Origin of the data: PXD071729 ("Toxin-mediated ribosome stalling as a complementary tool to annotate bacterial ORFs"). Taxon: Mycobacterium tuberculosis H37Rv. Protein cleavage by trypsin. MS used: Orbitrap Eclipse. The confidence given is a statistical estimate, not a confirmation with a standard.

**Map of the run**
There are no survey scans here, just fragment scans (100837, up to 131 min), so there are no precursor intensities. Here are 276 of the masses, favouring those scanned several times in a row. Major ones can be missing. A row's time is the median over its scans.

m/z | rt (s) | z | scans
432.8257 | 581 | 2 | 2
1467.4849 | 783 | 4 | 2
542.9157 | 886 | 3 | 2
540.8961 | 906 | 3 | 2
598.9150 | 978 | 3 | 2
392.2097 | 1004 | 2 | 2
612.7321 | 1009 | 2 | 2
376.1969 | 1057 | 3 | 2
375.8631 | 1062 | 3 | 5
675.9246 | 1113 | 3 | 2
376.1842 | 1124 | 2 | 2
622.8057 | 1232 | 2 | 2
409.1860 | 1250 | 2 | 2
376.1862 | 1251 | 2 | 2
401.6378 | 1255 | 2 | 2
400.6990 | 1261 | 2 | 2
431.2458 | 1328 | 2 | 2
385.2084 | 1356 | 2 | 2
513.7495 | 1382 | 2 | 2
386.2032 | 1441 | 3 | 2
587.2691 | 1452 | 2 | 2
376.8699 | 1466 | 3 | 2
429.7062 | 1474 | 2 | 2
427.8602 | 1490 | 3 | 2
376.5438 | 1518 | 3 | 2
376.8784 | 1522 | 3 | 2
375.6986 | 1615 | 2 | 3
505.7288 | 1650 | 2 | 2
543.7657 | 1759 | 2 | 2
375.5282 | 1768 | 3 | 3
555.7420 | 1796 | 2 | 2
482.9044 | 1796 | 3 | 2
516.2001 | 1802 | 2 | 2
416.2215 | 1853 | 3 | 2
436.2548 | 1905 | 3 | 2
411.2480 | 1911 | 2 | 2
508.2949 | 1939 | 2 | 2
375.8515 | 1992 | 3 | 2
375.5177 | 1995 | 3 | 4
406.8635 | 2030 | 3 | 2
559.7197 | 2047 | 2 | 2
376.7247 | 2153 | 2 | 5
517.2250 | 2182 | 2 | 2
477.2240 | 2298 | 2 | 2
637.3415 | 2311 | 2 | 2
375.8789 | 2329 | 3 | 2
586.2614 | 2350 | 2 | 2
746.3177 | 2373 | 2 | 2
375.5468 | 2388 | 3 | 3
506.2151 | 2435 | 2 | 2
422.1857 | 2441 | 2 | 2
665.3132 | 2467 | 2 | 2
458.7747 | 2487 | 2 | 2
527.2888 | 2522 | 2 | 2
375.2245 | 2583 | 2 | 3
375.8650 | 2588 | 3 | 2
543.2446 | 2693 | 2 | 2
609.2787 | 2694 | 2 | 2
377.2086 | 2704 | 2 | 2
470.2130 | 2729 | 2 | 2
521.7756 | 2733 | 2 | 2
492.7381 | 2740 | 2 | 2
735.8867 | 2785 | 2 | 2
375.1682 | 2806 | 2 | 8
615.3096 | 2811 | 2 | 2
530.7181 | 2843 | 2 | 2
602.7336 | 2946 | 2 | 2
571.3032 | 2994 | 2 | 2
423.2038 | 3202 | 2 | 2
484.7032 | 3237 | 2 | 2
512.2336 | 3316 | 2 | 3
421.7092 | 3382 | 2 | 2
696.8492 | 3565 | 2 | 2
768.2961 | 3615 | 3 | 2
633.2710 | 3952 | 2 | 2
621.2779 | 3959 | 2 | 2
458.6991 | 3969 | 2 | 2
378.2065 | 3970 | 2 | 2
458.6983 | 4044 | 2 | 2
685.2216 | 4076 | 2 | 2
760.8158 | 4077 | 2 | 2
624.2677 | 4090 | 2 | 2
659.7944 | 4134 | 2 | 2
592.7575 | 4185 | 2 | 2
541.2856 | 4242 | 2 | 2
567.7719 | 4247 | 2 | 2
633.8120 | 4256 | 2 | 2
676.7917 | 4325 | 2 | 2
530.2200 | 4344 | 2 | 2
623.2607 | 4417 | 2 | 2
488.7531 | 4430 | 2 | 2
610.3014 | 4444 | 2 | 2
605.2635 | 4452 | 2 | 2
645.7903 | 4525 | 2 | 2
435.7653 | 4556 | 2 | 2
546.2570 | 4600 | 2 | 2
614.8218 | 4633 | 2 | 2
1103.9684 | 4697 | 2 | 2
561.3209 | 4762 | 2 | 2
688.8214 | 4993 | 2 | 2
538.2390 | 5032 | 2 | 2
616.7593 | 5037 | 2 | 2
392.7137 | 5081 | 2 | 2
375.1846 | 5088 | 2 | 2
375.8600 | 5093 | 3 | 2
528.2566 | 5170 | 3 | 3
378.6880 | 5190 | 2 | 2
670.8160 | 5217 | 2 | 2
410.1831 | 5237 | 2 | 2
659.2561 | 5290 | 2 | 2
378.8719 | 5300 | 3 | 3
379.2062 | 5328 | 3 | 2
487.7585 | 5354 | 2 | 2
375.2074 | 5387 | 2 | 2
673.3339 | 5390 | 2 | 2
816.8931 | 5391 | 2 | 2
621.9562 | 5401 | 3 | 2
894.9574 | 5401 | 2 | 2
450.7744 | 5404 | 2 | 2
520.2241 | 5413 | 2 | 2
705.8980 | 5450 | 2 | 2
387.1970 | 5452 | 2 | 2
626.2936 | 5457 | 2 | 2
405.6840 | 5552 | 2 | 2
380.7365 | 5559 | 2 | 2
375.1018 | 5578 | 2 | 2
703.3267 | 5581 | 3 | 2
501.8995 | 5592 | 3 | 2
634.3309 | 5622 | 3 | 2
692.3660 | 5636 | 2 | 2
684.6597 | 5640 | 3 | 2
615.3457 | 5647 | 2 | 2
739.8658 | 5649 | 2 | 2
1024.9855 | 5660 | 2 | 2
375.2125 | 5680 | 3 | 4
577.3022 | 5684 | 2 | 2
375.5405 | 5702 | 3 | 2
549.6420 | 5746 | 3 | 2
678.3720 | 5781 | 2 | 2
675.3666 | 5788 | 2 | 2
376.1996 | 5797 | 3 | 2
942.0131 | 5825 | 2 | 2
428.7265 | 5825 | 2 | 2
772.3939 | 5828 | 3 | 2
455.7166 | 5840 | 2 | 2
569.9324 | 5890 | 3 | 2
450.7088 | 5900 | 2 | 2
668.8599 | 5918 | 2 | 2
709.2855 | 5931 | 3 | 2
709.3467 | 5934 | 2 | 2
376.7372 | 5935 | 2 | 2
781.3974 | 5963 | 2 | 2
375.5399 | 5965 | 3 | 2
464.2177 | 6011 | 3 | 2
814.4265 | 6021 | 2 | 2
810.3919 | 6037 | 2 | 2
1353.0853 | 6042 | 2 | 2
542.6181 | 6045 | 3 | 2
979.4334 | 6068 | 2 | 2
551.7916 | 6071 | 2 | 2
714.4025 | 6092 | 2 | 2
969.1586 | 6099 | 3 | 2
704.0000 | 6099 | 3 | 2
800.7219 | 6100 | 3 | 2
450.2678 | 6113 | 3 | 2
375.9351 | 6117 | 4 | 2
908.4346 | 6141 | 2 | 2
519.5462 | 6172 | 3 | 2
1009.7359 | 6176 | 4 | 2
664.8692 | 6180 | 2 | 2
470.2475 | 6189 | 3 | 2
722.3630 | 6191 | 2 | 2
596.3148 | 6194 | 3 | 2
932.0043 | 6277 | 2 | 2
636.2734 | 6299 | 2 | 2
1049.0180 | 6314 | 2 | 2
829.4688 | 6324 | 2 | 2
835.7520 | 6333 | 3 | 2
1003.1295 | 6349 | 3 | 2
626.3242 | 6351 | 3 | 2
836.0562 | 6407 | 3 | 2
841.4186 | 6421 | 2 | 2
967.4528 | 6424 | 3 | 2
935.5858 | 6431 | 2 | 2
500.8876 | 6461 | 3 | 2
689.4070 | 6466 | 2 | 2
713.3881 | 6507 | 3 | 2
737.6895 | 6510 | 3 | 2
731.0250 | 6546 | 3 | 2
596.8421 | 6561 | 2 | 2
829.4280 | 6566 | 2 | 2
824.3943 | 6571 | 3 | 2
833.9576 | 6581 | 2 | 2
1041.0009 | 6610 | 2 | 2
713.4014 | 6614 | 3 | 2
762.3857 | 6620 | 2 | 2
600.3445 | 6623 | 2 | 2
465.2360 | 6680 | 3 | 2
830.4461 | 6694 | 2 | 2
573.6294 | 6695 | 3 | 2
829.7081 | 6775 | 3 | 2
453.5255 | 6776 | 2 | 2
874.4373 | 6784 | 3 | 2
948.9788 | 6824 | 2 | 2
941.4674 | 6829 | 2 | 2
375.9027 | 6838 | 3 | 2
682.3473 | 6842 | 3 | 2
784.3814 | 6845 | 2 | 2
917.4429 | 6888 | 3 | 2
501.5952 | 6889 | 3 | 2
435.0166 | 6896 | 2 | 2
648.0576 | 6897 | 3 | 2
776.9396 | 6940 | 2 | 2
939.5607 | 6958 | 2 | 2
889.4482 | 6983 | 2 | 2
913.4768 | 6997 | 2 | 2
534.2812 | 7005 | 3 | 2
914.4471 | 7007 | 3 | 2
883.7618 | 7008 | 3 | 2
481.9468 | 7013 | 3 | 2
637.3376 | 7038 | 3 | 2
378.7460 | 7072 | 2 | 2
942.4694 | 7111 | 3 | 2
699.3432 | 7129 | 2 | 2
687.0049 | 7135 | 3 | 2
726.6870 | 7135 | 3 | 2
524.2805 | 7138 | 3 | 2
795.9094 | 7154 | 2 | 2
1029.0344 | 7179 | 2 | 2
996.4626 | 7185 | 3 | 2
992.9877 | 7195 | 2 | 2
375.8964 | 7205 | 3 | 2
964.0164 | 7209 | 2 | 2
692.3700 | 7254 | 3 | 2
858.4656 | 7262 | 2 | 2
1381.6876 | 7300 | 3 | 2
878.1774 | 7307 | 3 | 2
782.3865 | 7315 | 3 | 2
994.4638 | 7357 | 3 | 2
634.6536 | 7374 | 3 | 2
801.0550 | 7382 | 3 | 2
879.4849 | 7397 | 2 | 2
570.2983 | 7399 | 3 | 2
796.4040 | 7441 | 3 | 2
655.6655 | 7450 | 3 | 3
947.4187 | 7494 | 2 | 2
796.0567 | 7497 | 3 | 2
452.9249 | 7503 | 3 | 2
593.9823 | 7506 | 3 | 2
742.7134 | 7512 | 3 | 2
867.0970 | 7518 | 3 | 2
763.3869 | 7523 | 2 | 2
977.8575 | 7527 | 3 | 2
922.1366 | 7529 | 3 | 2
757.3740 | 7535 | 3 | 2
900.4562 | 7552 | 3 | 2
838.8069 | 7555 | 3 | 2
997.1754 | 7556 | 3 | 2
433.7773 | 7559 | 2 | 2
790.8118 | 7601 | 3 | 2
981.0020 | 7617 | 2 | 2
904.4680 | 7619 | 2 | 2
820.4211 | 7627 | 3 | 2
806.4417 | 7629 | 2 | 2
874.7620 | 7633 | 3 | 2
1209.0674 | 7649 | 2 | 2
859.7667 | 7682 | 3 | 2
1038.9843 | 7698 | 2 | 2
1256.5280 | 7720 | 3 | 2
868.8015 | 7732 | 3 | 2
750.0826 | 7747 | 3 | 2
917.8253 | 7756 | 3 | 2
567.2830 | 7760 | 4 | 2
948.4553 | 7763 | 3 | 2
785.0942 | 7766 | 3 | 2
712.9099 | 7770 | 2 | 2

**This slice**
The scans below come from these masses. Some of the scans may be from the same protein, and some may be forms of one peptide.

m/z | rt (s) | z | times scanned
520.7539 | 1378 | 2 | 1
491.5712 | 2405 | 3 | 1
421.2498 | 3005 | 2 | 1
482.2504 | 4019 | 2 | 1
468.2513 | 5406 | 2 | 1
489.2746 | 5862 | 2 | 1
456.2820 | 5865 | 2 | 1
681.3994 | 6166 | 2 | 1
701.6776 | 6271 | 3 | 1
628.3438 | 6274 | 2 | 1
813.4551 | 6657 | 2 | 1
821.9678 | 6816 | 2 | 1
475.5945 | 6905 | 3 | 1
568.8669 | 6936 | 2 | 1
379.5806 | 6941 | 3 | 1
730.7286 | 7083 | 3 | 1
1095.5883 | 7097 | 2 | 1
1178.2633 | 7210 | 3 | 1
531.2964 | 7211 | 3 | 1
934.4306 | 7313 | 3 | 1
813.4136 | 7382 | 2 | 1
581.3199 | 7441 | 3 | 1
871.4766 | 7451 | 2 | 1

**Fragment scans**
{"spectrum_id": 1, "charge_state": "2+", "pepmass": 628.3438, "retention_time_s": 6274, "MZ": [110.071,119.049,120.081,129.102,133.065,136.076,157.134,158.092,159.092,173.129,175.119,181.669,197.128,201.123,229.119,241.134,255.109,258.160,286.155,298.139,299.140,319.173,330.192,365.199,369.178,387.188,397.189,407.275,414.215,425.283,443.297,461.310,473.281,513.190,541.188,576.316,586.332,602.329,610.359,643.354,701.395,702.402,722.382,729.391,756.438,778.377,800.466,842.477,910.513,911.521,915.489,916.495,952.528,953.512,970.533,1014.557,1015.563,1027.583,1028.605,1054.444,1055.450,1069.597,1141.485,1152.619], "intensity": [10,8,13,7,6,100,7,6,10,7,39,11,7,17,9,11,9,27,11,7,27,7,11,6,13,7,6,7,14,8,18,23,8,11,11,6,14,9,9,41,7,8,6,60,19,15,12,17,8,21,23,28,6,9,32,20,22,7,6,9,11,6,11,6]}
Candidate sequences:
* WVQLPLAEGSR | high, 99%
Assigned peaks: 729.391 is y7, 175.119 is y1, 970.533 is y9, 258.160 is a2, 842.477 is y8, 414.215 is b3, 286.155 is b2, 159.092 is W immonium, 953.512 is y9-NH3, 319.173 is y3, 158.092 is y1-NH3, 952.528 is y9-H2O, 1069.597 is y10, 397.189 is b3-NH3, 365.199 is y7 2+
Probable co-eluting peptide: YYGGC(cam)EHVDVVENLAR, charge 3, m/z 627.63; its peaks: 473.281 is y4, 602.329 is y5, 701.395 is y6, 800.466 is y7, 915.489 is y8, 1014.557 is y9

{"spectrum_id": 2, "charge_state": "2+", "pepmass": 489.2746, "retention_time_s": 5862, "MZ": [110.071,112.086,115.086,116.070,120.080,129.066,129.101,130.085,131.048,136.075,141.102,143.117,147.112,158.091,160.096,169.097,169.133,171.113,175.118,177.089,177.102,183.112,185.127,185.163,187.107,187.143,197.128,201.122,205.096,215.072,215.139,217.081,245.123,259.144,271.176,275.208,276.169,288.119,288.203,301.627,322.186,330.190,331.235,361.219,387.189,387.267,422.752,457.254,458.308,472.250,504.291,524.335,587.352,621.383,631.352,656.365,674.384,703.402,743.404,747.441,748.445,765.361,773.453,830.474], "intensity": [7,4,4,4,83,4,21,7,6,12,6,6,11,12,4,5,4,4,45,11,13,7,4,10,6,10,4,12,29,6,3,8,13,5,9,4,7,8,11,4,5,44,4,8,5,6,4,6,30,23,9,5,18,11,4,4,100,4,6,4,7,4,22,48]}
Candidate sequences:
* FGVSEAVLR | high, 99%
Assigned peaks: 674.384 is y6, 120.080 is F immonium, 830.474 is y8, 175.118 is y1, 458.308 is y4, 205.096 is b2, 773.453 is y7, 587.352 is y5, 177.102 is a2, 158.091 is y1-NH3, 288.203 is y2, 271.176 is y2-NH3, 288.119 is internal SEA, 217.081 is internal SE, 276.169 is a3, 387.267 is y3, 143.117 is internal AV-CO, 187.107 is internal VS, 387.189 is internal VSEA, 169.097 is internal VS-H2O, 171.113 is internal AV, 656.365 is y6-H2O, 112.086 is R-NH3 immonium

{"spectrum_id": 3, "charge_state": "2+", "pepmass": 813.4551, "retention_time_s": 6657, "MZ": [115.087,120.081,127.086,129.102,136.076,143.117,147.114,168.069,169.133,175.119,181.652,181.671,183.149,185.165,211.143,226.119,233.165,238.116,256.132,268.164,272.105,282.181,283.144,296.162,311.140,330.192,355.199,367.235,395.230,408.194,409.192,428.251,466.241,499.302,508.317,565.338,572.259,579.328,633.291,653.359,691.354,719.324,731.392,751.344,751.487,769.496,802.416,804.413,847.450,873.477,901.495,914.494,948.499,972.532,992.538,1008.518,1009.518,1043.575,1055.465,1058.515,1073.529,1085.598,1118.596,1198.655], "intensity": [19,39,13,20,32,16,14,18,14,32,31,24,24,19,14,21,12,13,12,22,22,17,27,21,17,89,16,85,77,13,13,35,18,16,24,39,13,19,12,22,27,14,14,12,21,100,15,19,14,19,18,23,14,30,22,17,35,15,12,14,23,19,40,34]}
Candidate sequences:
* (pyro)-QLAVLGLTGHPQPIAAG | high, 99%
Assigned peaks: 367.235 is a4, 395.230 is b4, 1118.596 is y12, 565.338 is b6, 428.251 is y5, 1198.655 is b12, 508.317 is b5, 268.164 is a3, 653.359 is y7, 296.162 is b3, 466.241 is y10-NH3 2+, 282.181 is internal PIA, 1043.575 is y11-H2O, 948.499 is y10, 847.450 is y9

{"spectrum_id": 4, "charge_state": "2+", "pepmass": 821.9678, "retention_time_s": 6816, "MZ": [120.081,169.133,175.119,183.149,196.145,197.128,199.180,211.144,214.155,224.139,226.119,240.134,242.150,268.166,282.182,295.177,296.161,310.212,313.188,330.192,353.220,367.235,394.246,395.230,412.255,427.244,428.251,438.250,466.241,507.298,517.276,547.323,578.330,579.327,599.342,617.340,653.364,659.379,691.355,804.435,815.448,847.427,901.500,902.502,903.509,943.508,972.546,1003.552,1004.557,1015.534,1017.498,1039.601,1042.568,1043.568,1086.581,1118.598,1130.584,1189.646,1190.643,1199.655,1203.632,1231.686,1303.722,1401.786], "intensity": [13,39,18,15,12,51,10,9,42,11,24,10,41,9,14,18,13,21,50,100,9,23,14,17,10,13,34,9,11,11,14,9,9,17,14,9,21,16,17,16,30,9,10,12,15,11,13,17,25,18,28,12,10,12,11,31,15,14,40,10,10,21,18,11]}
Compared with scan 3, the neutral mass is about 17.03 Da heavier. Recurring here: that scan's y5, y7 and y12. Moved by the same mass: that scan's b3 to 313.188, b4 to 412.255.
Candidate sequences:
* QLAVLGLTGHPQPIAAG | fairly high, 90%
Assigned peaks: 313.188 is b3, 214.155 is a2, 242.150 is b2, 428.251 is y5, 1118.598 is y12, 653.364 is y7, 1231.686 is y13, 295.177 is b3-H2O, 395.230 is b4-NH3, 394.246 is b4-H2O, 599.342 is b12-H2O 2+, 282.182 is internal PIA, 296.161 is b3-NH3, 1043.568 is y11-H2O, 1401.786 is y15, 224.139 is b2-H2O, 466.241 is y10-NH3 2+, 412.255 is b4, 353.220 is internal PIAA, 578.330 is internal PQPIAA
Probable co-eluting peptide: AAPVLWTQQVLTTGR, charge 2, m/z 820.96; its peaks: 175.119 is y1, 240.134 is b3, 547.323 is y5, 902.502 is y8, 1003.552 is y9

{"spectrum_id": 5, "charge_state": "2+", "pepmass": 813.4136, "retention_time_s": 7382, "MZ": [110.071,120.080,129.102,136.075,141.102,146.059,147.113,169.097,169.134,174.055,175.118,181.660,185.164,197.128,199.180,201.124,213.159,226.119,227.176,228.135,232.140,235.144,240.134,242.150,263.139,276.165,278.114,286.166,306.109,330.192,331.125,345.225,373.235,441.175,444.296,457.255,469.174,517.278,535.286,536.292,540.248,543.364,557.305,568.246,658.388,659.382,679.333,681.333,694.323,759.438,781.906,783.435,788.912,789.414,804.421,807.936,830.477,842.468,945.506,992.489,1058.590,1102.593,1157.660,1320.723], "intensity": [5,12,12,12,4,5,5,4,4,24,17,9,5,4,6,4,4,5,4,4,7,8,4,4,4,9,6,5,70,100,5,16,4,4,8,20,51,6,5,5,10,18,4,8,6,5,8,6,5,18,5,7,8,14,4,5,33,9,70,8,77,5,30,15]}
Candidate sequences:
* SW(diox)YVIDATDVVLGR | fairly high, 90%
Assigned peaks: 1058.590 is y10, 945.506 is y9, 306.109 is b2, 469.174 is b3, 830.477 is y8, 1157.660 is y11, 543.364 is y5, 759.438 is y7, 175.118 is y1, 345.225 is y3, 1320.723 is y12, 136.075 is Y immonium, 540.248 is a4, 568.246 is b4, 444.296 is y4, 235.144 is internal YV-CO, 232.140 is y2, 658.388 is y6, 278.114 is a2, 681.333 is b5, 185.164 is internal VI-CO, 213.159 is internal VI, 441.175 is a3, 804.421 is parent-H2O 2+, 263.139 is internal YV

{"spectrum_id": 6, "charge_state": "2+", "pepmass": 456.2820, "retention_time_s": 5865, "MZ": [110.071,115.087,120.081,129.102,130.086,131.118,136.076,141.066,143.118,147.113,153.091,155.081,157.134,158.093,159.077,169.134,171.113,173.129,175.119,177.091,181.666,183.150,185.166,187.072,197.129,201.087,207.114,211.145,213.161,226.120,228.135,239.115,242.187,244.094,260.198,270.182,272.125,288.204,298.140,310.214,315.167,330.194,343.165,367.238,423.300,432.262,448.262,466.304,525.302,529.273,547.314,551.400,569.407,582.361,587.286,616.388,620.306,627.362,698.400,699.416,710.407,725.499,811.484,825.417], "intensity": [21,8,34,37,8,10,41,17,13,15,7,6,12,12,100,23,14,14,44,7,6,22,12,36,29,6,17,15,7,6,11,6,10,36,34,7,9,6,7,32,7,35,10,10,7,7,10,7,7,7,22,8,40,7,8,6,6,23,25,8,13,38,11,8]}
Candidate sequences:
* DAGVLPVLK | high, 99%
Assigned peaks: 159.077 is a2, 569.407 is y5, 725.499 is y7, 129.102 is y1-H2O, 187.072 is b2, 244.094 is b3, 260.198 is y2, 310.214 is internal VLP, 147.113 is y1, 228.135 is internal AGV, 367.238 is internal GVLP, 343.165 is b4, 242.187 is y2-H2O, 130.086 is y1-NH3, 423.300 is internal LPVL, 315.167 is a4, 270.182 is internal GVL

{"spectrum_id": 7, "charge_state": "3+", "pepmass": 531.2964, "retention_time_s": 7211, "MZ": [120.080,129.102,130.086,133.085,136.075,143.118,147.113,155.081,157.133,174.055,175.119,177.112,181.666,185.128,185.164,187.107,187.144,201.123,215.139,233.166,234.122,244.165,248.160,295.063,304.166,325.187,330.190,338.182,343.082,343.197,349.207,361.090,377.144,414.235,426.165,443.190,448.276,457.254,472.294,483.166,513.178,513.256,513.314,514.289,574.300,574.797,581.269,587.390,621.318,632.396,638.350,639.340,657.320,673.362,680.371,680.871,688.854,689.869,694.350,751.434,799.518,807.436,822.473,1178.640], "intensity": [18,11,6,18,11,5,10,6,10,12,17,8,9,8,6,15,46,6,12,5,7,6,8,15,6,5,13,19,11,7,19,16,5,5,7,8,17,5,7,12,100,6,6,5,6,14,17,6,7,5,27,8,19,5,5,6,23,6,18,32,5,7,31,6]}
Candidate sequences:
* TLQAGADIALW(kyn)VTTK | fairly high, 90%
Assigned peaks: 187.144 is a2, 751.434 is y6, 822.473 is y7, 638.350 is y5, 349.207 is y3, 657.320 is b7, 448.276 is y4, 215.139 is b2, 129.102 is y1-H2O, 147.113 is y1, 248.160 is y2, 621.318 is y5-NH3, 343.197 is b3, 680.871 is y13-H2O 2+ isotope, 1178.640 is y11, 130.086 is y1-NH3, 325.187 is b3-H2O, 414.235 is b4, 680.371 is y13-H2O 2+

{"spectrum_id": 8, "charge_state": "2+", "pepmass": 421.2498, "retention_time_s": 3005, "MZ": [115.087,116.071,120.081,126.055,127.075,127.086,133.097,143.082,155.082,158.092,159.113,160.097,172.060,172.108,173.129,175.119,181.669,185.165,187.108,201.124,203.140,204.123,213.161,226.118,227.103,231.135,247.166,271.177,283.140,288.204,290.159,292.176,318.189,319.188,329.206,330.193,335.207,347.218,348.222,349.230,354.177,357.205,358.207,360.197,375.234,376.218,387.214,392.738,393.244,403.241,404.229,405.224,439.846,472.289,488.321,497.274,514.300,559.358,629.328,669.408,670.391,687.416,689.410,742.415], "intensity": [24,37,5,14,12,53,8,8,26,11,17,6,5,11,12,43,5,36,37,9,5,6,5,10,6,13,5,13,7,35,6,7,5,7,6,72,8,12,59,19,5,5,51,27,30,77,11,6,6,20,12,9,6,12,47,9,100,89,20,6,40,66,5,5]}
Candidate sequences:
* GPQALSLR | high, 99%
Assigned peaks: 559.358 is y5, 687.416 is y6, 127.086 is a2, 358.207 is y3-NH3, 488.321 is y4, 175.119 is y1, 670.391 is y6-NH3, 288.204 is y2, 375.234 is y3, 155.082 is b2, 271.177 is y2-NH3, 158.092 is y1-NH3, 497.274 is internal PQALS, 335.207 is y6-H2O 2+, 283.140 is b3, 392.738 is y7 2+, 669.408 is y6-H2O, 354.177 is b4

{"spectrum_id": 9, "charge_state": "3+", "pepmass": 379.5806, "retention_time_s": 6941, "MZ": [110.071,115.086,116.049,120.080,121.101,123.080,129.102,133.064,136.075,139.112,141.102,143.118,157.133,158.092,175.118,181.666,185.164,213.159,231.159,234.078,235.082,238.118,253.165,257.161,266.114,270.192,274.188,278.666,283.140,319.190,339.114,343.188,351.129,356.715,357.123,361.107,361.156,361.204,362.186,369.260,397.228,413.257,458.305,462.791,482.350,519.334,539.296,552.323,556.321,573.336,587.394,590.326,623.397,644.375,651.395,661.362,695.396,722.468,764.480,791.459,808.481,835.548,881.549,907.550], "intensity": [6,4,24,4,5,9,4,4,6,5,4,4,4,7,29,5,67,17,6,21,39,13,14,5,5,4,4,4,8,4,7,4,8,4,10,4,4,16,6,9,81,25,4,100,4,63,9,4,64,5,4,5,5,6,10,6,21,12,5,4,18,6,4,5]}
Candidate sequences:
* VLVIRPGQVR | high, 99%
Assigned peaks: 462.791 is y8 2+, 185.164 is a2, 556.321 is y5, 519.334 is y9 2+, 175.118 is y1, 413.257 is y7 2+, 695.396 is y6-NH3, 808.481 is y7-NH3, 213.159 is b2, 539.296 is y5-NH3, 369.260 is internal VIR, 283.140 is internal PGQ, 158.092 is y1-NH3, 257.161 is y2-NH3, 907.550 is y8-NH3, 278.666 is y5 2+, 274.188 is y2, 270.192 is internal IR, 356.715 is y6 2+

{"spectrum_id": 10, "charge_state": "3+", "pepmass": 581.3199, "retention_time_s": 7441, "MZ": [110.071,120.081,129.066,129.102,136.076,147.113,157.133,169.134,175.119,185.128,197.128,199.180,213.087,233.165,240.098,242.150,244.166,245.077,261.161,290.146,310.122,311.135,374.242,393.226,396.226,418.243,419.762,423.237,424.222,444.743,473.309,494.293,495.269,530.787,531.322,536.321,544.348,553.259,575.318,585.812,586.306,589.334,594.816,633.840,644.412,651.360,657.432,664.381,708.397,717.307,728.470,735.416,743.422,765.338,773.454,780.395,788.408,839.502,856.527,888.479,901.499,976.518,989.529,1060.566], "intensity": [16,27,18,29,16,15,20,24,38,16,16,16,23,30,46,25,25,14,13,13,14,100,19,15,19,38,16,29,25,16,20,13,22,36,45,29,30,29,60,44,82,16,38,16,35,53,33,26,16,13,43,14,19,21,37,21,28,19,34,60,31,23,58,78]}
Candidate sequences:
* QQALLQATDELIKDR | high, 99%
Assigned peaks: 311.135 is b3-NH3, 586.306 is y10-NH3 2+, 1060.566 is y9, 888.479 is y7, 575.318 is parent-H2O 3+, 989.529 is y8, 651.360 is y11 2+, 240.098 is b2-NH3, 531.322 is y4, 585.812 is y10-H2O 2+, 175.119 is y1, 418.243 is y3, 594.816 is y10 2+, 773.454 is y6, 530.787 is y9 2+, 644.412 is y5, 423.237 is b4-H2O, 536.321 is b5-H2O, 664.381 is b6-H2O, 424.222 is b4-NH3, 242.150 is internal LQ, 495.269 is y8 2+, 157.133 is internal AL-CO, 743.422 is y13 2+, 185.128 is internal AL, 444.743 is y7 2+, 735.416 is b7-H2O, 245.077 is internal DE, 290.146 is y2
Probable co-eluting peptide: NSASLDEAVQALAVNLK, charge 3, m/z 581.65; its peaks: 147.113 is y1, 374.242 is y3, 473.309 is y4, 544.348 is y5, 657.432 is y6, 717.307 is b7, 728.470 is y7, 856.527 is y8

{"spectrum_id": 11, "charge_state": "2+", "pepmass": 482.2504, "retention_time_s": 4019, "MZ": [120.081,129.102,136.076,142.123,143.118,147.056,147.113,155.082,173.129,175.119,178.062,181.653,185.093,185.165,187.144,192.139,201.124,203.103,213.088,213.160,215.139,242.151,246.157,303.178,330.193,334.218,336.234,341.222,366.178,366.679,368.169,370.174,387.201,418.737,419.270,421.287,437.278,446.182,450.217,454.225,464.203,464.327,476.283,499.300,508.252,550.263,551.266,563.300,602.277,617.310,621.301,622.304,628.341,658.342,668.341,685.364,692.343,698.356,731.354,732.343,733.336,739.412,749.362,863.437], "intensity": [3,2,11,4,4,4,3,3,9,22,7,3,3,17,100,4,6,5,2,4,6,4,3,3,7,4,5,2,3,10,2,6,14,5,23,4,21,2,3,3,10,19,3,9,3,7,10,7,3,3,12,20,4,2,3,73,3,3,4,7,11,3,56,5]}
Candidate sequences:
* TIGELM(ox)QR | high, 99%
Assigned peaks: 187.144 is a2, 685.364 is y6-CH4SO, 749.362 is y6, 175.119 is y1, 499.300 is y4-CH4SO, 563.300 is y4, 732.343 is y6-NH3, 215.139 is b2, 731.354 is y6-H2O, 628.341 is y5-CH4SO, 450.217 is y3, 692.343 is y5, 303.178 is y2, 366.178 is y6-H2O 2+
Probable co-eluting peptide: VLQAYPDR, charge 2, m/z 481.26; its peaks: 213.160 is b2, 341.222 is b3, 387.201 is y3, 550.263 is y4, 621.301 is y5

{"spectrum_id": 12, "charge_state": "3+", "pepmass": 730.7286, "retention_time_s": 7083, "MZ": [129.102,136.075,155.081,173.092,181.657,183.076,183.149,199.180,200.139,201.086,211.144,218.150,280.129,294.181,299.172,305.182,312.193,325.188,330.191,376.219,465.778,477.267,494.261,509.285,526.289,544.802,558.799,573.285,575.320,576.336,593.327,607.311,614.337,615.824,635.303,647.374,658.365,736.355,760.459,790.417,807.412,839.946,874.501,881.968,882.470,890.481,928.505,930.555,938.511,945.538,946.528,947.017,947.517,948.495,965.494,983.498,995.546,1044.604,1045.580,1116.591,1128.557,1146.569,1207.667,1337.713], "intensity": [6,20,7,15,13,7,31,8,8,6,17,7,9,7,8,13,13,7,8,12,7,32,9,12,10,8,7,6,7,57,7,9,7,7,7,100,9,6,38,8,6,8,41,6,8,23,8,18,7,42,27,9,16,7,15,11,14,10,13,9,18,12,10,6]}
Candidate sequences:
* EAPLTVDKEYVANLAVTASAK | high, 99%
Assigned peaks: 647.374 is y7, 576.336 is y6, 945.538 is y10, 874.501 is y9, 760.459 is y8, 477.267 is y5, 183.149 is internal PL-CO, 890.481 is y17 2+, 136.075 is Y immonium, 1128.557 is b10-H2O, 211.144 is internal PL, 947.517 is y18 2+ isotope, 173.092 is a2, 965.494 is b9-H2O, 995.546 is y19 2+, 305.182 is y3, 312.193 is internal PLT, 1146.569 is b10, 376.219 is y4, 983.498 is b9, 1044.604 is y11, 526.289 is internal PLTVD, 1207.667 is y12, 494.261 is b5-H2O, 947.017 is y18 2+, 280.129 is b3-H2O, 790.417 is y15 2+, 882.470 is y17-NH3 2+ isotope, 299.172 is internal ANL, 928.505 is y10-NH3, 200.139 is y2-H2O, 839.946 is y16 2+, 294.181 is internal PLT-H2O, 593.327 is b6-H2O, 183.076 is b2-H2O, 218.150 is y2, 938.511 is y18-NH3 2+, 881.968 is y17-NH3 2+, 129.102 is y1-H2O, 201.086 is b2

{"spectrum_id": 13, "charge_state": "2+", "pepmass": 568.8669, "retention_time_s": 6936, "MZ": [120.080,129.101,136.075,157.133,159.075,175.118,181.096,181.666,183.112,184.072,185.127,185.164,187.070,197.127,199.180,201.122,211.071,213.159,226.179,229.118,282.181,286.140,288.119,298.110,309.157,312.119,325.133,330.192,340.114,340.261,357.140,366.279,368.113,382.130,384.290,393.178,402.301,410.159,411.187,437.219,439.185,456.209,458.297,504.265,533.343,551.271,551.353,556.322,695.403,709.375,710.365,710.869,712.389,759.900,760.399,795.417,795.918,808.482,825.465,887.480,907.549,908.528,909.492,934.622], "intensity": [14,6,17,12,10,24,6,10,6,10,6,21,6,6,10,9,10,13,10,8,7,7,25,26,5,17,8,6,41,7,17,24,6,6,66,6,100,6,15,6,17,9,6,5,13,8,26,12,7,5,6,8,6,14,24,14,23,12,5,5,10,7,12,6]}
Same neutral mass as scan 9, at another charge and at about the same time. Shared peaks include that scan's b2, y1 and y5.
Candidate sequences:
* VLVIRPGQVR | fairly high, 90%
Assigned peaks: 175.118 is y1, 185.164 is a2, 213.159 is b2, 556.322 is y5, 808.482 is y7-NH3, 907.549 is y8-NH3, 695.403 is y6-NH3

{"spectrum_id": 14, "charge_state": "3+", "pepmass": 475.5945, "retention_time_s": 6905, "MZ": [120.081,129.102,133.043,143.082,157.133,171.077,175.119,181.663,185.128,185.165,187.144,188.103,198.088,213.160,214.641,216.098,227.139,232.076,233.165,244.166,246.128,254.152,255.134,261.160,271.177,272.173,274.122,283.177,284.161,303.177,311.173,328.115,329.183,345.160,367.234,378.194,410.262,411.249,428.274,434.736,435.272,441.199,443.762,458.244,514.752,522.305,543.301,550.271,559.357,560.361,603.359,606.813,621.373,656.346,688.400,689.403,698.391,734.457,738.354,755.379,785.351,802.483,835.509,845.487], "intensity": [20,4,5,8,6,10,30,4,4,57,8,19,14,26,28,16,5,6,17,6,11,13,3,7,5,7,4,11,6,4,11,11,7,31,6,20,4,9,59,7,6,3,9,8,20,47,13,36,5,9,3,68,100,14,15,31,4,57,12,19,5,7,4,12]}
Candidate sequences:
* IVLAC(cam)LPDDPRR | high, 99%
Assigned peaks: 606.813 is y10 2+, 428.274 is y3, 185.165 is a2, 550.271 is y9 2+, 345.160 is internal LAC(cam), 175.119 is y1, 214.641 is y3 2+, 213.160 is b2, 378.194 is y6 2+, 514.752 is y8 2+, 755.379 is y6, 656.346 is y11 2+, 543.301 is y4, 738.354 is y6-NH3, 328.115 is internal PDD, 246.128 is internal C(cam)L-CO, 411.249 is y3-NH3, 458.244 is internal LAC(cam)L, 434.736 is y7 2+, 232.076 is internal AC(cam), 157.133 is internal LA-CO, 133.043 is C(cam) immonium, 274.122 is internal C(cam)L, 185.128 is internal LA, 410.262 is y3-H2O, 441.199 is internal LPDD

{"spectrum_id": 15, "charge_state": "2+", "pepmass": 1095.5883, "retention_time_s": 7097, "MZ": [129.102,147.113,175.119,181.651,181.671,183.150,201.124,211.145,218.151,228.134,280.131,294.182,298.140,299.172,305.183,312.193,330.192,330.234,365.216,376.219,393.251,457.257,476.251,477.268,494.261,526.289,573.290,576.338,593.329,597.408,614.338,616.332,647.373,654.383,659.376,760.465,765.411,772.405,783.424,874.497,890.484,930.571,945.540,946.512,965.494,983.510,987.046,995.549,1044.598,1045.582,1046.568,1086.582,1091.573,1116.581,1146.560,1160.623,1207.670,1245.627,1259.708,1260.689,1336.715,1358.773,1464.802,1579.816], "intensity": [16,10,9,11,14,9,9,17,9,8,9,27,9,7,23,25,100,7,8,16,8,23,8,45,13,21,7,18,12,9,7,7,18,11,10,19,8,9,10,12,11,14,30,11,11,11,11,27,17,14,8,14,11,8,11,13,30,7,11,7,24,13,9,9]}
Same neutral mass as scan 12, in a different charge state and at about the same time. Shared peaks include scan 12's y7, y8, y9, y10, y11, y12, y17 2+ and y19 2+.
Candidate sequences:
* EAPLTVDKEYVANLAVTASAK | high, 99%
Assigned peaks: 477.268 is y5, 945.540 is y10, 1207.670 is y12, 294.182 is internal PLT-H2O, 995.549 is y19 2+, 312.193 is internal PLT, 1336.715 is y13, 305.183 is y3, 526.289 is internal PLTVD, 760.465 is y8, 576.338 is y6, 647.373 is y7, 211.145 is internal PL, 1044.598 is y11, 129.102 is y1-H2O, 376.219 is y4, 1086.582 is parent-H2O 2+, 494.261 is b5-H2O, 593.329 is b6-H2O, 874.497 is y9, 983.510 is b9, 654.383 is internal PLTVDK, 987.046 is y19-NH3 2+, 1146.560 is b10, 890.484 is y17 2+, 965.494 is b9-H2O, 147.113 is y1, 1464.802 is y14, 218.151 is y2, 280.131 is b3-H2O, 1579.816 is y15, 201.124 is y2-NH3, 298.140 is b3, 772.405 is b14 2+, 183.150 is internal PL-CO, 228.134 is internal NL, 1245.627 is b11, 299.172 is internal ANL

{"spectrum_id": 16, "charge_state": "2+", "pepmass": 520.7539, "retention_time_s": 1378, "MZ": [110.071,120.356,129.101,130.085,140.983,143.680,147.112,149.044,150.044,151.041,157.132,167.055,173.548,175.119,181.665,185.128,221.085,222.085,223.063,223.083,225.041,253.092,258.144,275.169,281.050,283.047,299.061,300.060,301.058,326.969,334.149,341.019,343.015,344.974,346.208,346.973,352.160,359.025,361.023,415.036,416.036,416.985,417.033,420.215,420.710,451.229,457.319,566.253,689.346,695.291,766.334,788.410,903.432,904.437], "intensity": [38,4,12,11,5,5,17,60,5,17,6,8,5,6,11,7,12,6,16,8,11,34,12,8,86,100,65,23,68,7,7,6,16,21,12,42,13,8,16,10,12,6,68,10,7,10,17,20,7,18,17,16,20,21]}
Candidate sequences:
* HDVVDEAQK | high, 99%
Assigned peaks: 110.071 is H immonium, 253.092 is b2, 904.437 is y8 isotope, 903.432 is y8, 566.253 is b5, 695.291 is b6, 147.112 is y1, 766.334 is b7, 788.410 is y7, 352.160 is b3, 346.208 is y3, 258.144 is y2-NH3, 129.101 is y1-H2O, 130.085 is y1-NH3, 451.229 is b4, 275.169 is y2, 334.149 is b3-H2O, 689.346 is y6

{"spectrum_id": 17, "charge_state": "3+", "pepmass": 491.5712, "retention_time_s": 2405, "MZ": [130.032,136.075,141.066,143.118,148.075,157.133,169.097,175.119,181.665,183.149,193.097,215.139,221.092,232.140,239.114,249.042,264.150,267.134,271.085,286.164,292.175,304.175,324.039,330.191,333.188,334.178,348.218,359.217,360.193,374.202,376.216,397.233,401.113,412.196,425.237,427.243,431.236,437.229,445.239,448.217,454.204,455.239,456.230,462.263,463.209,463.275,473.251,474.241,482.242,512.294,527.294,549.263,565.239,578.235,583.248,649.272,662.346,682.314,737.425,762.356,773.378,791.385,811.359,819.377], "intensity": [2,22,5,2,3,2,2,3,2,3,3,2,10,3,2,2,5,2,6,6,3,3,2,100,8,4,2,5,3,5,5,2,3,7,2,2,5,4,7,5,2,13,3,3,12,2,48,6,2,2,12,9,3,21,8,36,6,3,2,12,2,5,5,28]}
Candidate sequences:
* HTGGTEVELTDTGR | fairly high, 90%
Assigned peaks: 549.263 is y5, 583.248 is b6, 333.188 is y3, 662.346 is y6, 811.359 is b8, 791.385 is y7, 448.217 is y4, 682.314 is b7, 175.119 is y1, 565.239 is b6-H2O, 232.140 is y2, 773.378 is y7-H2O, 239.114 is b2, 454.204 is b5
Probable co-eluting peptide: YGLADC(cam)AGR, charge 2, m/z 491.72; its peaks: 221.092 is b2, 334.178 is b3, 463.209 is y4, 578.235 is y5, 649.272 is y6, 762.356 is y7, 819.377 is y8

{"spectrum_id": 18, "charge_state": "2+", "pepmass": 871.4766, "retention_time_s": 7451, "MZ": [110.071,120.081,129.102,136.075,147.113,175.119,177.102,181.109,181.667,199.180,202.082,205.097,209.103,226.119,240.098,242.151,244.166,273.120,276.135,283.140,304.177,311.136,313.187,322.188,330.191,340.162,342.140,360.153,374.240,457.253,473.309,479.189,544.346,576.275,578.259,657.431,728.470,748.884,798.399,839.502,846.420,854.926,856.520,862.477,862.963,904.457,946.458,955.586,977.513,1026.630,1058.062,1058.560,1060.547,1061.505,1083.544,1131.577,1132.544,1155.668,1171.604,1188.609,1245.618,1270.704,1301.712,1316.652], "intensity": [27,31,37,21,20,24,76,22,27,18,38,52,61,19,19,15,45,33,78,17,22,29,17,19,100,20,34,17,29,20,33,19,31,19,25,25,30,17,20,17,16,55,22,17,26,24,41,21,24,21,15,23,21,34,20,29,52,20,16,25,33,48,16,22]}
Candidate sequences:
* QQALLQATDELIKDR | fairly high, 90%
Assigned peaks: 273.120 is y2-NH3, 311.136 is b3-NH3, 862.963 is parent-NH3 2+, 1188.609 is y10, 175.119 is y1, 1060.547 is y9, 240.098 is b2-NH3, 862.477 is parent-H2O 2+, 1301.712 is y11, 1171.604 is y10-NH3
Probable co-eluting peptide: NSASLDEAVQALAVNLK, charge 2, m/z 871.97; its peaks: 147.113 is y1, 202.082 is b2, 360.153 is b4, 374.240 is y3, 473.309 is y4, 544.346 is y5, 657.431 is y6, 728.470 is y7, 856.520 is y8, 1026.630 is y10, 1155.668 is y11, 1270.704 is y12

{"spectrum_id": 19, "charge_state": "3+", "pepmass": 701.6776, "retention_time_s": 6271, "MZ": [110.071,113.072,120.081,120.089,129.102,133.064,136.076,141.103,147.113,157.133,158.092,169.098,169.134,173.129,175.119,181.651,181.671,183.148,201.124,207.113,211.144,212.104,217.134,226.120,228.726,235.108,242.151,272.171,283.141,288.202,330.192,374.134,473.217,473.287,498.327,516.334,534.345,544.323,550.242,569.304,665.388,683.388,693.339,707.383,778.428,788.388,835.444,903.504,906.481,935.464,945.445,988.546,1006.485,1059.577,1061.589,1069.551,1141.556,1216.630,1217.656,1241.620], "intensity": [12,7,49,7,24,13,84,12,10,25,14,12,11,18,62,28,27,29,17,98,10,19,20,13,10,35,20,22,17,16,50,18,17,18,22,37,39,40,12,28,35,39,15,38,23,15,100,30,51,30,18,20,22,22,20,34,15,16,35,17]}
Candidate sequences:
* SFGSDPATVTAYAGAYAQGLR | high, 99%
Assigned peaks: 835.444 is y8, 207.113 is a2, 136.076 is Y immonium, 175.119 is y1, 906.481 is y9, 120.081 is F immonium, 544.323 is y5, 707.383 is y6, 235.108 is b2, 1069.551 is y10, 778.428 is y7, 473.287 is y4, 173.129 is internal TV-CO, 945.445 is b10-H2O, 1241.620 is y12, 201.124 is internal TV, 288.202 is y2, 158.092 is y1-NH3, 169.098 is internal PA, 141.103 is internal PA-CO

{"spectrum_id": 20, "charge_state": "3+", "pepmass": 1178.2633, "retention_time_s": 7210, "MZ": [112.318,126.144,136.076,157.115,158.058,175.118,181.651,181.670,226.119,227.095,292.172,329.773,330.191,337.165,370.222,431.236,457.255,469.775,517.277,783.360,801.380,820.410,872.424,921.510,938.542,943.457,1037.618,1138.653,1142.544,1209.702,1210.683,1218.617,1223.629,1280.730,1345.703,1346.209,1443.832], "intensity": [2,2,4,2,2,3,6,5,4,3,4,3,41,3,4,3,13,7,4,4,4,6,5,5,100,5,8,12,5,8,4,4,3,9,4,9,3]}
Candidate sequences:
* ATAASAEQAAAQAVAAANAYESAYAATVPPTVIAANR | fairly high, 90%
Assigned peaks: 938.542 is y9, 1138.653 is y11, 1280.730 is y13, 1209.702 is y12, 1037.618 is y10, 469.775 is y9 2+, 872.424 is b10, 921.510 is y9-NH3, 1142.544 is b13, 943.457 is b11, 136.076 is Y immonium, 226.119 is b3-H2O, 783.360 is b9-H2O, 801.380 is b9, 175.118 is y1, 431.236 is y4

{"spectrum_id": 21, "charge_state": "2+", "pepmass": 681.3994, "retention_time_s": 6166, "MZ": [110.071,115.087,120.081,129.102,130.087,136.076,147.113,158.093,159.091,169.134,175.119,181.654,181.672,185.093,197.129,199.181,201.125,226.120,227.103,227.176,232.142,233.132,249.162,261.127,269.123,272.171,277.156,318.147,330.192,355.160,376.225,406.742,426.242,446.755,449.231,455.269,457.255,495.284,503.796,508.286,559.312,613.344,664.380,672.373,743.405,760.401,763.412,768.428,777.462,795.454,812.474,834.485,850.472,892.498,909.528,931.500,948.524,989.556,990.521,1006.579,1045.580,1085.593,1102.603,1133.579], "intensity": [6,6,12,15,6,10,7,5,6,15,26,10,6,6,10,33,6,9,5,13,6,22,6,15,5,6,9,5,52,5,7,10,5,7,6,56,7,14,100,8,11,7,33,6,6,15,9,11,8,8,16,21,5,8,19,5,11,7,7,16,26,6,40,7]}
Candidate sequences:
* LIEPPPSLSRPR | high, 99%
Assigned peaks: 503.796 is y9 2+, 455.269 is y8 2+, 199.181 is a2, 175.119 is y1, 909.528 is y8, 1006.579 is y9, 812.474 is y7, 495.284 is y9-NH3 2+, 227.176 is b2, 559.312 is y10-H2O 2+, 406.742 is y7 2+, 892.498 is y8-NH3, 795.454 is y7-NH3, 989.556 is y9-NH3, 446.755 is y8-NH3 2+, 201.125 is internal SL, 185.093 is internal PS, 272.171 is y2, 227.103 is internal EP, 158.093 is y1-NH3
Probable co-eluting peptide: M(ox)LGPNGIGVLYGR, charge 2, m/z 681.87; its peaks: 232.142 is y2, 261.127 is b2, 318.147 is b3, 508.286 is y4, 664.380 is y6, 777.462 is y7, 834.485 is y8, 948.524 is y9, 1045.580 is y10, 1102.603 is y11

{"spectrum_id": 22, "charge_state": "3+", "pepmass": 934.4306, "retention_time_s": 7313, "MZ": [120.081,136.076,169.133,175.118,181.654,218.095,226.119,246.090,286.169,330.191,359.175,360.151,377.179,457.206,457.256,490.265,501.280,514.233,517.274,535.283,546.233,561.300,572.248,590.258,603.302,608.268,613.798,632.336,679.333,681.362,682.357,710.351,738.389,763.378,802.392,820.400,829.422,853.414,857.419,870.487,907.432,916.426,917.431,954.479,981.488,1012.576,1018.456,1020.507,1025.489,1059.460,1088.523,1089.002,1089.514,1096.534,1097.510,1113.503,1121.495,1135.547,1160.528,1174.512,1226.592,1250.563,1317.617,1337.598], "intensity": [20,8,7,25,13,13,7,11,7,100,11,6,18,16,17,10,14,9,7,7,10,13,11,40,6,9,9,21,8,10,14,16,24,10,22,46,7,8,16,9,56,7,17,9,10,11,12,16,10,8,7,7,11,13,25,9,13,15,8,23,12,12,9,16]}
Candidate sequences:
* TGTGYGAPPFDGPVFSDDLSGMAAISDR | high, 99%
Assigned peaks: 907.432 is y9, 820.400 is y8, 590.258 is b7-H2O, 175.118 is y1, 1097.510 is y21 2+, 802.392 is y8-H2O, 632.336 is y6, 120.081 is F immonium, 377.179 is y3, 457.206 is internal PPFD, 1337.598 is y13, 1020.507 is y10, 1135.547 is y11, 561.300 is y5, 1121.495 is b12, 1250.563 is y12, 490.265 is y4, 763.378 is y7, 514.233 is internal PPFDG, 608.268 is b7, 1317.617 is b14, 136.076 is Y immonium, 1089.002 is y21-NH3 2+, 226.119 is internal GAP, 360.151 is y3-NH3

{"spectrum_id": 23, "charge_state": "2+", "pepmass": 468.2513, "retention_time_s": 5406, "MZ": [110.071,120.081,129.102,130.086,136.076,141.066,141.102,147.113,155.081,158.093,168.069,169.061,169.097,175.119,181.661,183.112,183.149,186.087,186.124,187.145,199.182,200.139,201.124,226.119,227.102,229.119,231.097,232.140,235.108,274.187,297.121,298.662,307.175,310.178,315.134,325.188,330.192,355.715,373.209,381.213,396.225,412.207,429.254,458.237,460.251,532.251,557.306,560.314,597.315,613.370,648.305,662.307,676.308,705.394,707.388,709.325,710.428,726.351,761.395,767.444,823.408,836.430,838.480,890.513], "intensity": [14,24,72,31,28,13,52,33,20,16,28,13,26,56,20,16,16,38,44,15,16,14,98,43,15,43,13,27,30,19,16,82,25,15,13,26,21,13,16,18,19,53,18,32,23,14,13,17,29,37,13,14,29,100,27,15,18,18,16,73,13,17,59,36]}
Candidate sequences:
* VEFGIASGR | high, 99%
Assigned peaks: 201.124 is a2, 175.119 is y1, 229.119 is b2, 707.388 is y7, 232.140 is y2, 120.081 is F immonium, 560.314 is y6, 836.430 is y8, 158.093 is y1-NH3, 761.395 is b8

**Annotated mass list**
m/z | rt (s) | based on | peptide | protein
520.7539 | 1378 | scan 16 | HDVVDEAQK | PPE9
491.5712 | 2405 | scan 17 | HTGGTEVELTDTGR | gpm2
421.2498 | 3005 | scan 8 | GPQALSLR | cspB
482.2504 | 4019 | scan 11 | TIGELM(ox)QR | rplM
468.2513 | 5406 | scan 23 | VEFGIASGR | cspB
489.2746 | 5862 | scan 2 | FGVSEAVLR | lpqI
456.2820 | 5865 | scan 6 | DAGVLPVLK | lpqI
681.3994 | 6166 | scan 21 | LIEPPPSLSRPR | cspB
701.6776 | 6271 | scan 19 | SFGSDPATVTAYAGAYAQGLR | lpqI
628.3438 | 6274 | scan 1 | WVQLPLAEGSR | gpm2
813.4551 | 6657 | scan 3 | (pyro)-QLAVLGLTGHPQPIAAG | gpm2
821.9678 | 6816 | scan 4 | QLAVLGLTGHPQPIAAG | gpm2
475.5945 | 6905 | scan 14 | IVLAC(cam)LPDDPRR | dprE2
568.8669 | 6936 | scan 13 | VLVIRPGQVR | dprE2
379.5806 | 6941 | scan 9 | VLVIRPGQVR | dprE2
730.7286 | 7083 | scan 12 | EAPLTVDKEYVANLAVTASAK | dprE2
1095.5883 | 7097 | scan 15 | EAPLTVDKEYVANLAVTASAK | dprE2
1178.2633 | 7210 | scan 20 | ATAASAEQAAAQAVAAANAYESAYAATVPPTVIAANR | PPE9
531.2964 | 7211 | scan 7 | TLQAGADIALW(kyn)VTTK | lpqI
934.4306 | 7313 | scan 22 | TGTGYGAPPFDGPVFSDDLSGMAAISDR | lpqI
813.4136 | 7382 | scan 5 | SW(diox)YVIDATDVVLGR | rplM
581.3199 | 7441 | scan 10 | QQALLQATDELIKDR | Conserved protein (O53749)
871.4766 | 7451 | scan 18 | QQALLQATDELIKDR | Conserved protein (O53749)

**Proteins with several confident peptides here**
- Scans 1, 3, 4 and 17: 3 peptides of Acid phosphatase (gpm2, Q6MWZ7). These scans cover residues 24-37, 158-168 and 187-203 of its 203 residues.
- Scans 2, 6, 7, 19 and 22: 5 peptides of Beta-hexosaminidase LpqI (lpqI, L7N6B0). These scans cover residues 194-223 and 295-346 of its 388 residues.
- Scans 5 and 11: 2 peptides of Large ribosomal subunit protein uL13 (rplM, P9WHE1). These scans cover residues 14-27 and 88-95 of its 147 residues.
- Scans 8, 21 and 23: 3 peptides of Probable cold shock-like protein B CspB (cspB, I6WZM9). These scans cover residues 46-54 and 56-75 of its 135 residues.
- Scans 9, 12, 13, 14 and 15: 3 peptides of Decaprenylphosphoryl-2-keto-beta-D-erythro-pentose reductase (dprE2, P9WGS9). These scans cover residues 37-48, 185-194 and 203-223 of its 254 residues.
- Scans 16 and 20: 2 peptides of PPE family protein (PPE9, A0A0E8U682). These scans cover residues 78-114 and 252-260 of its 443 residues.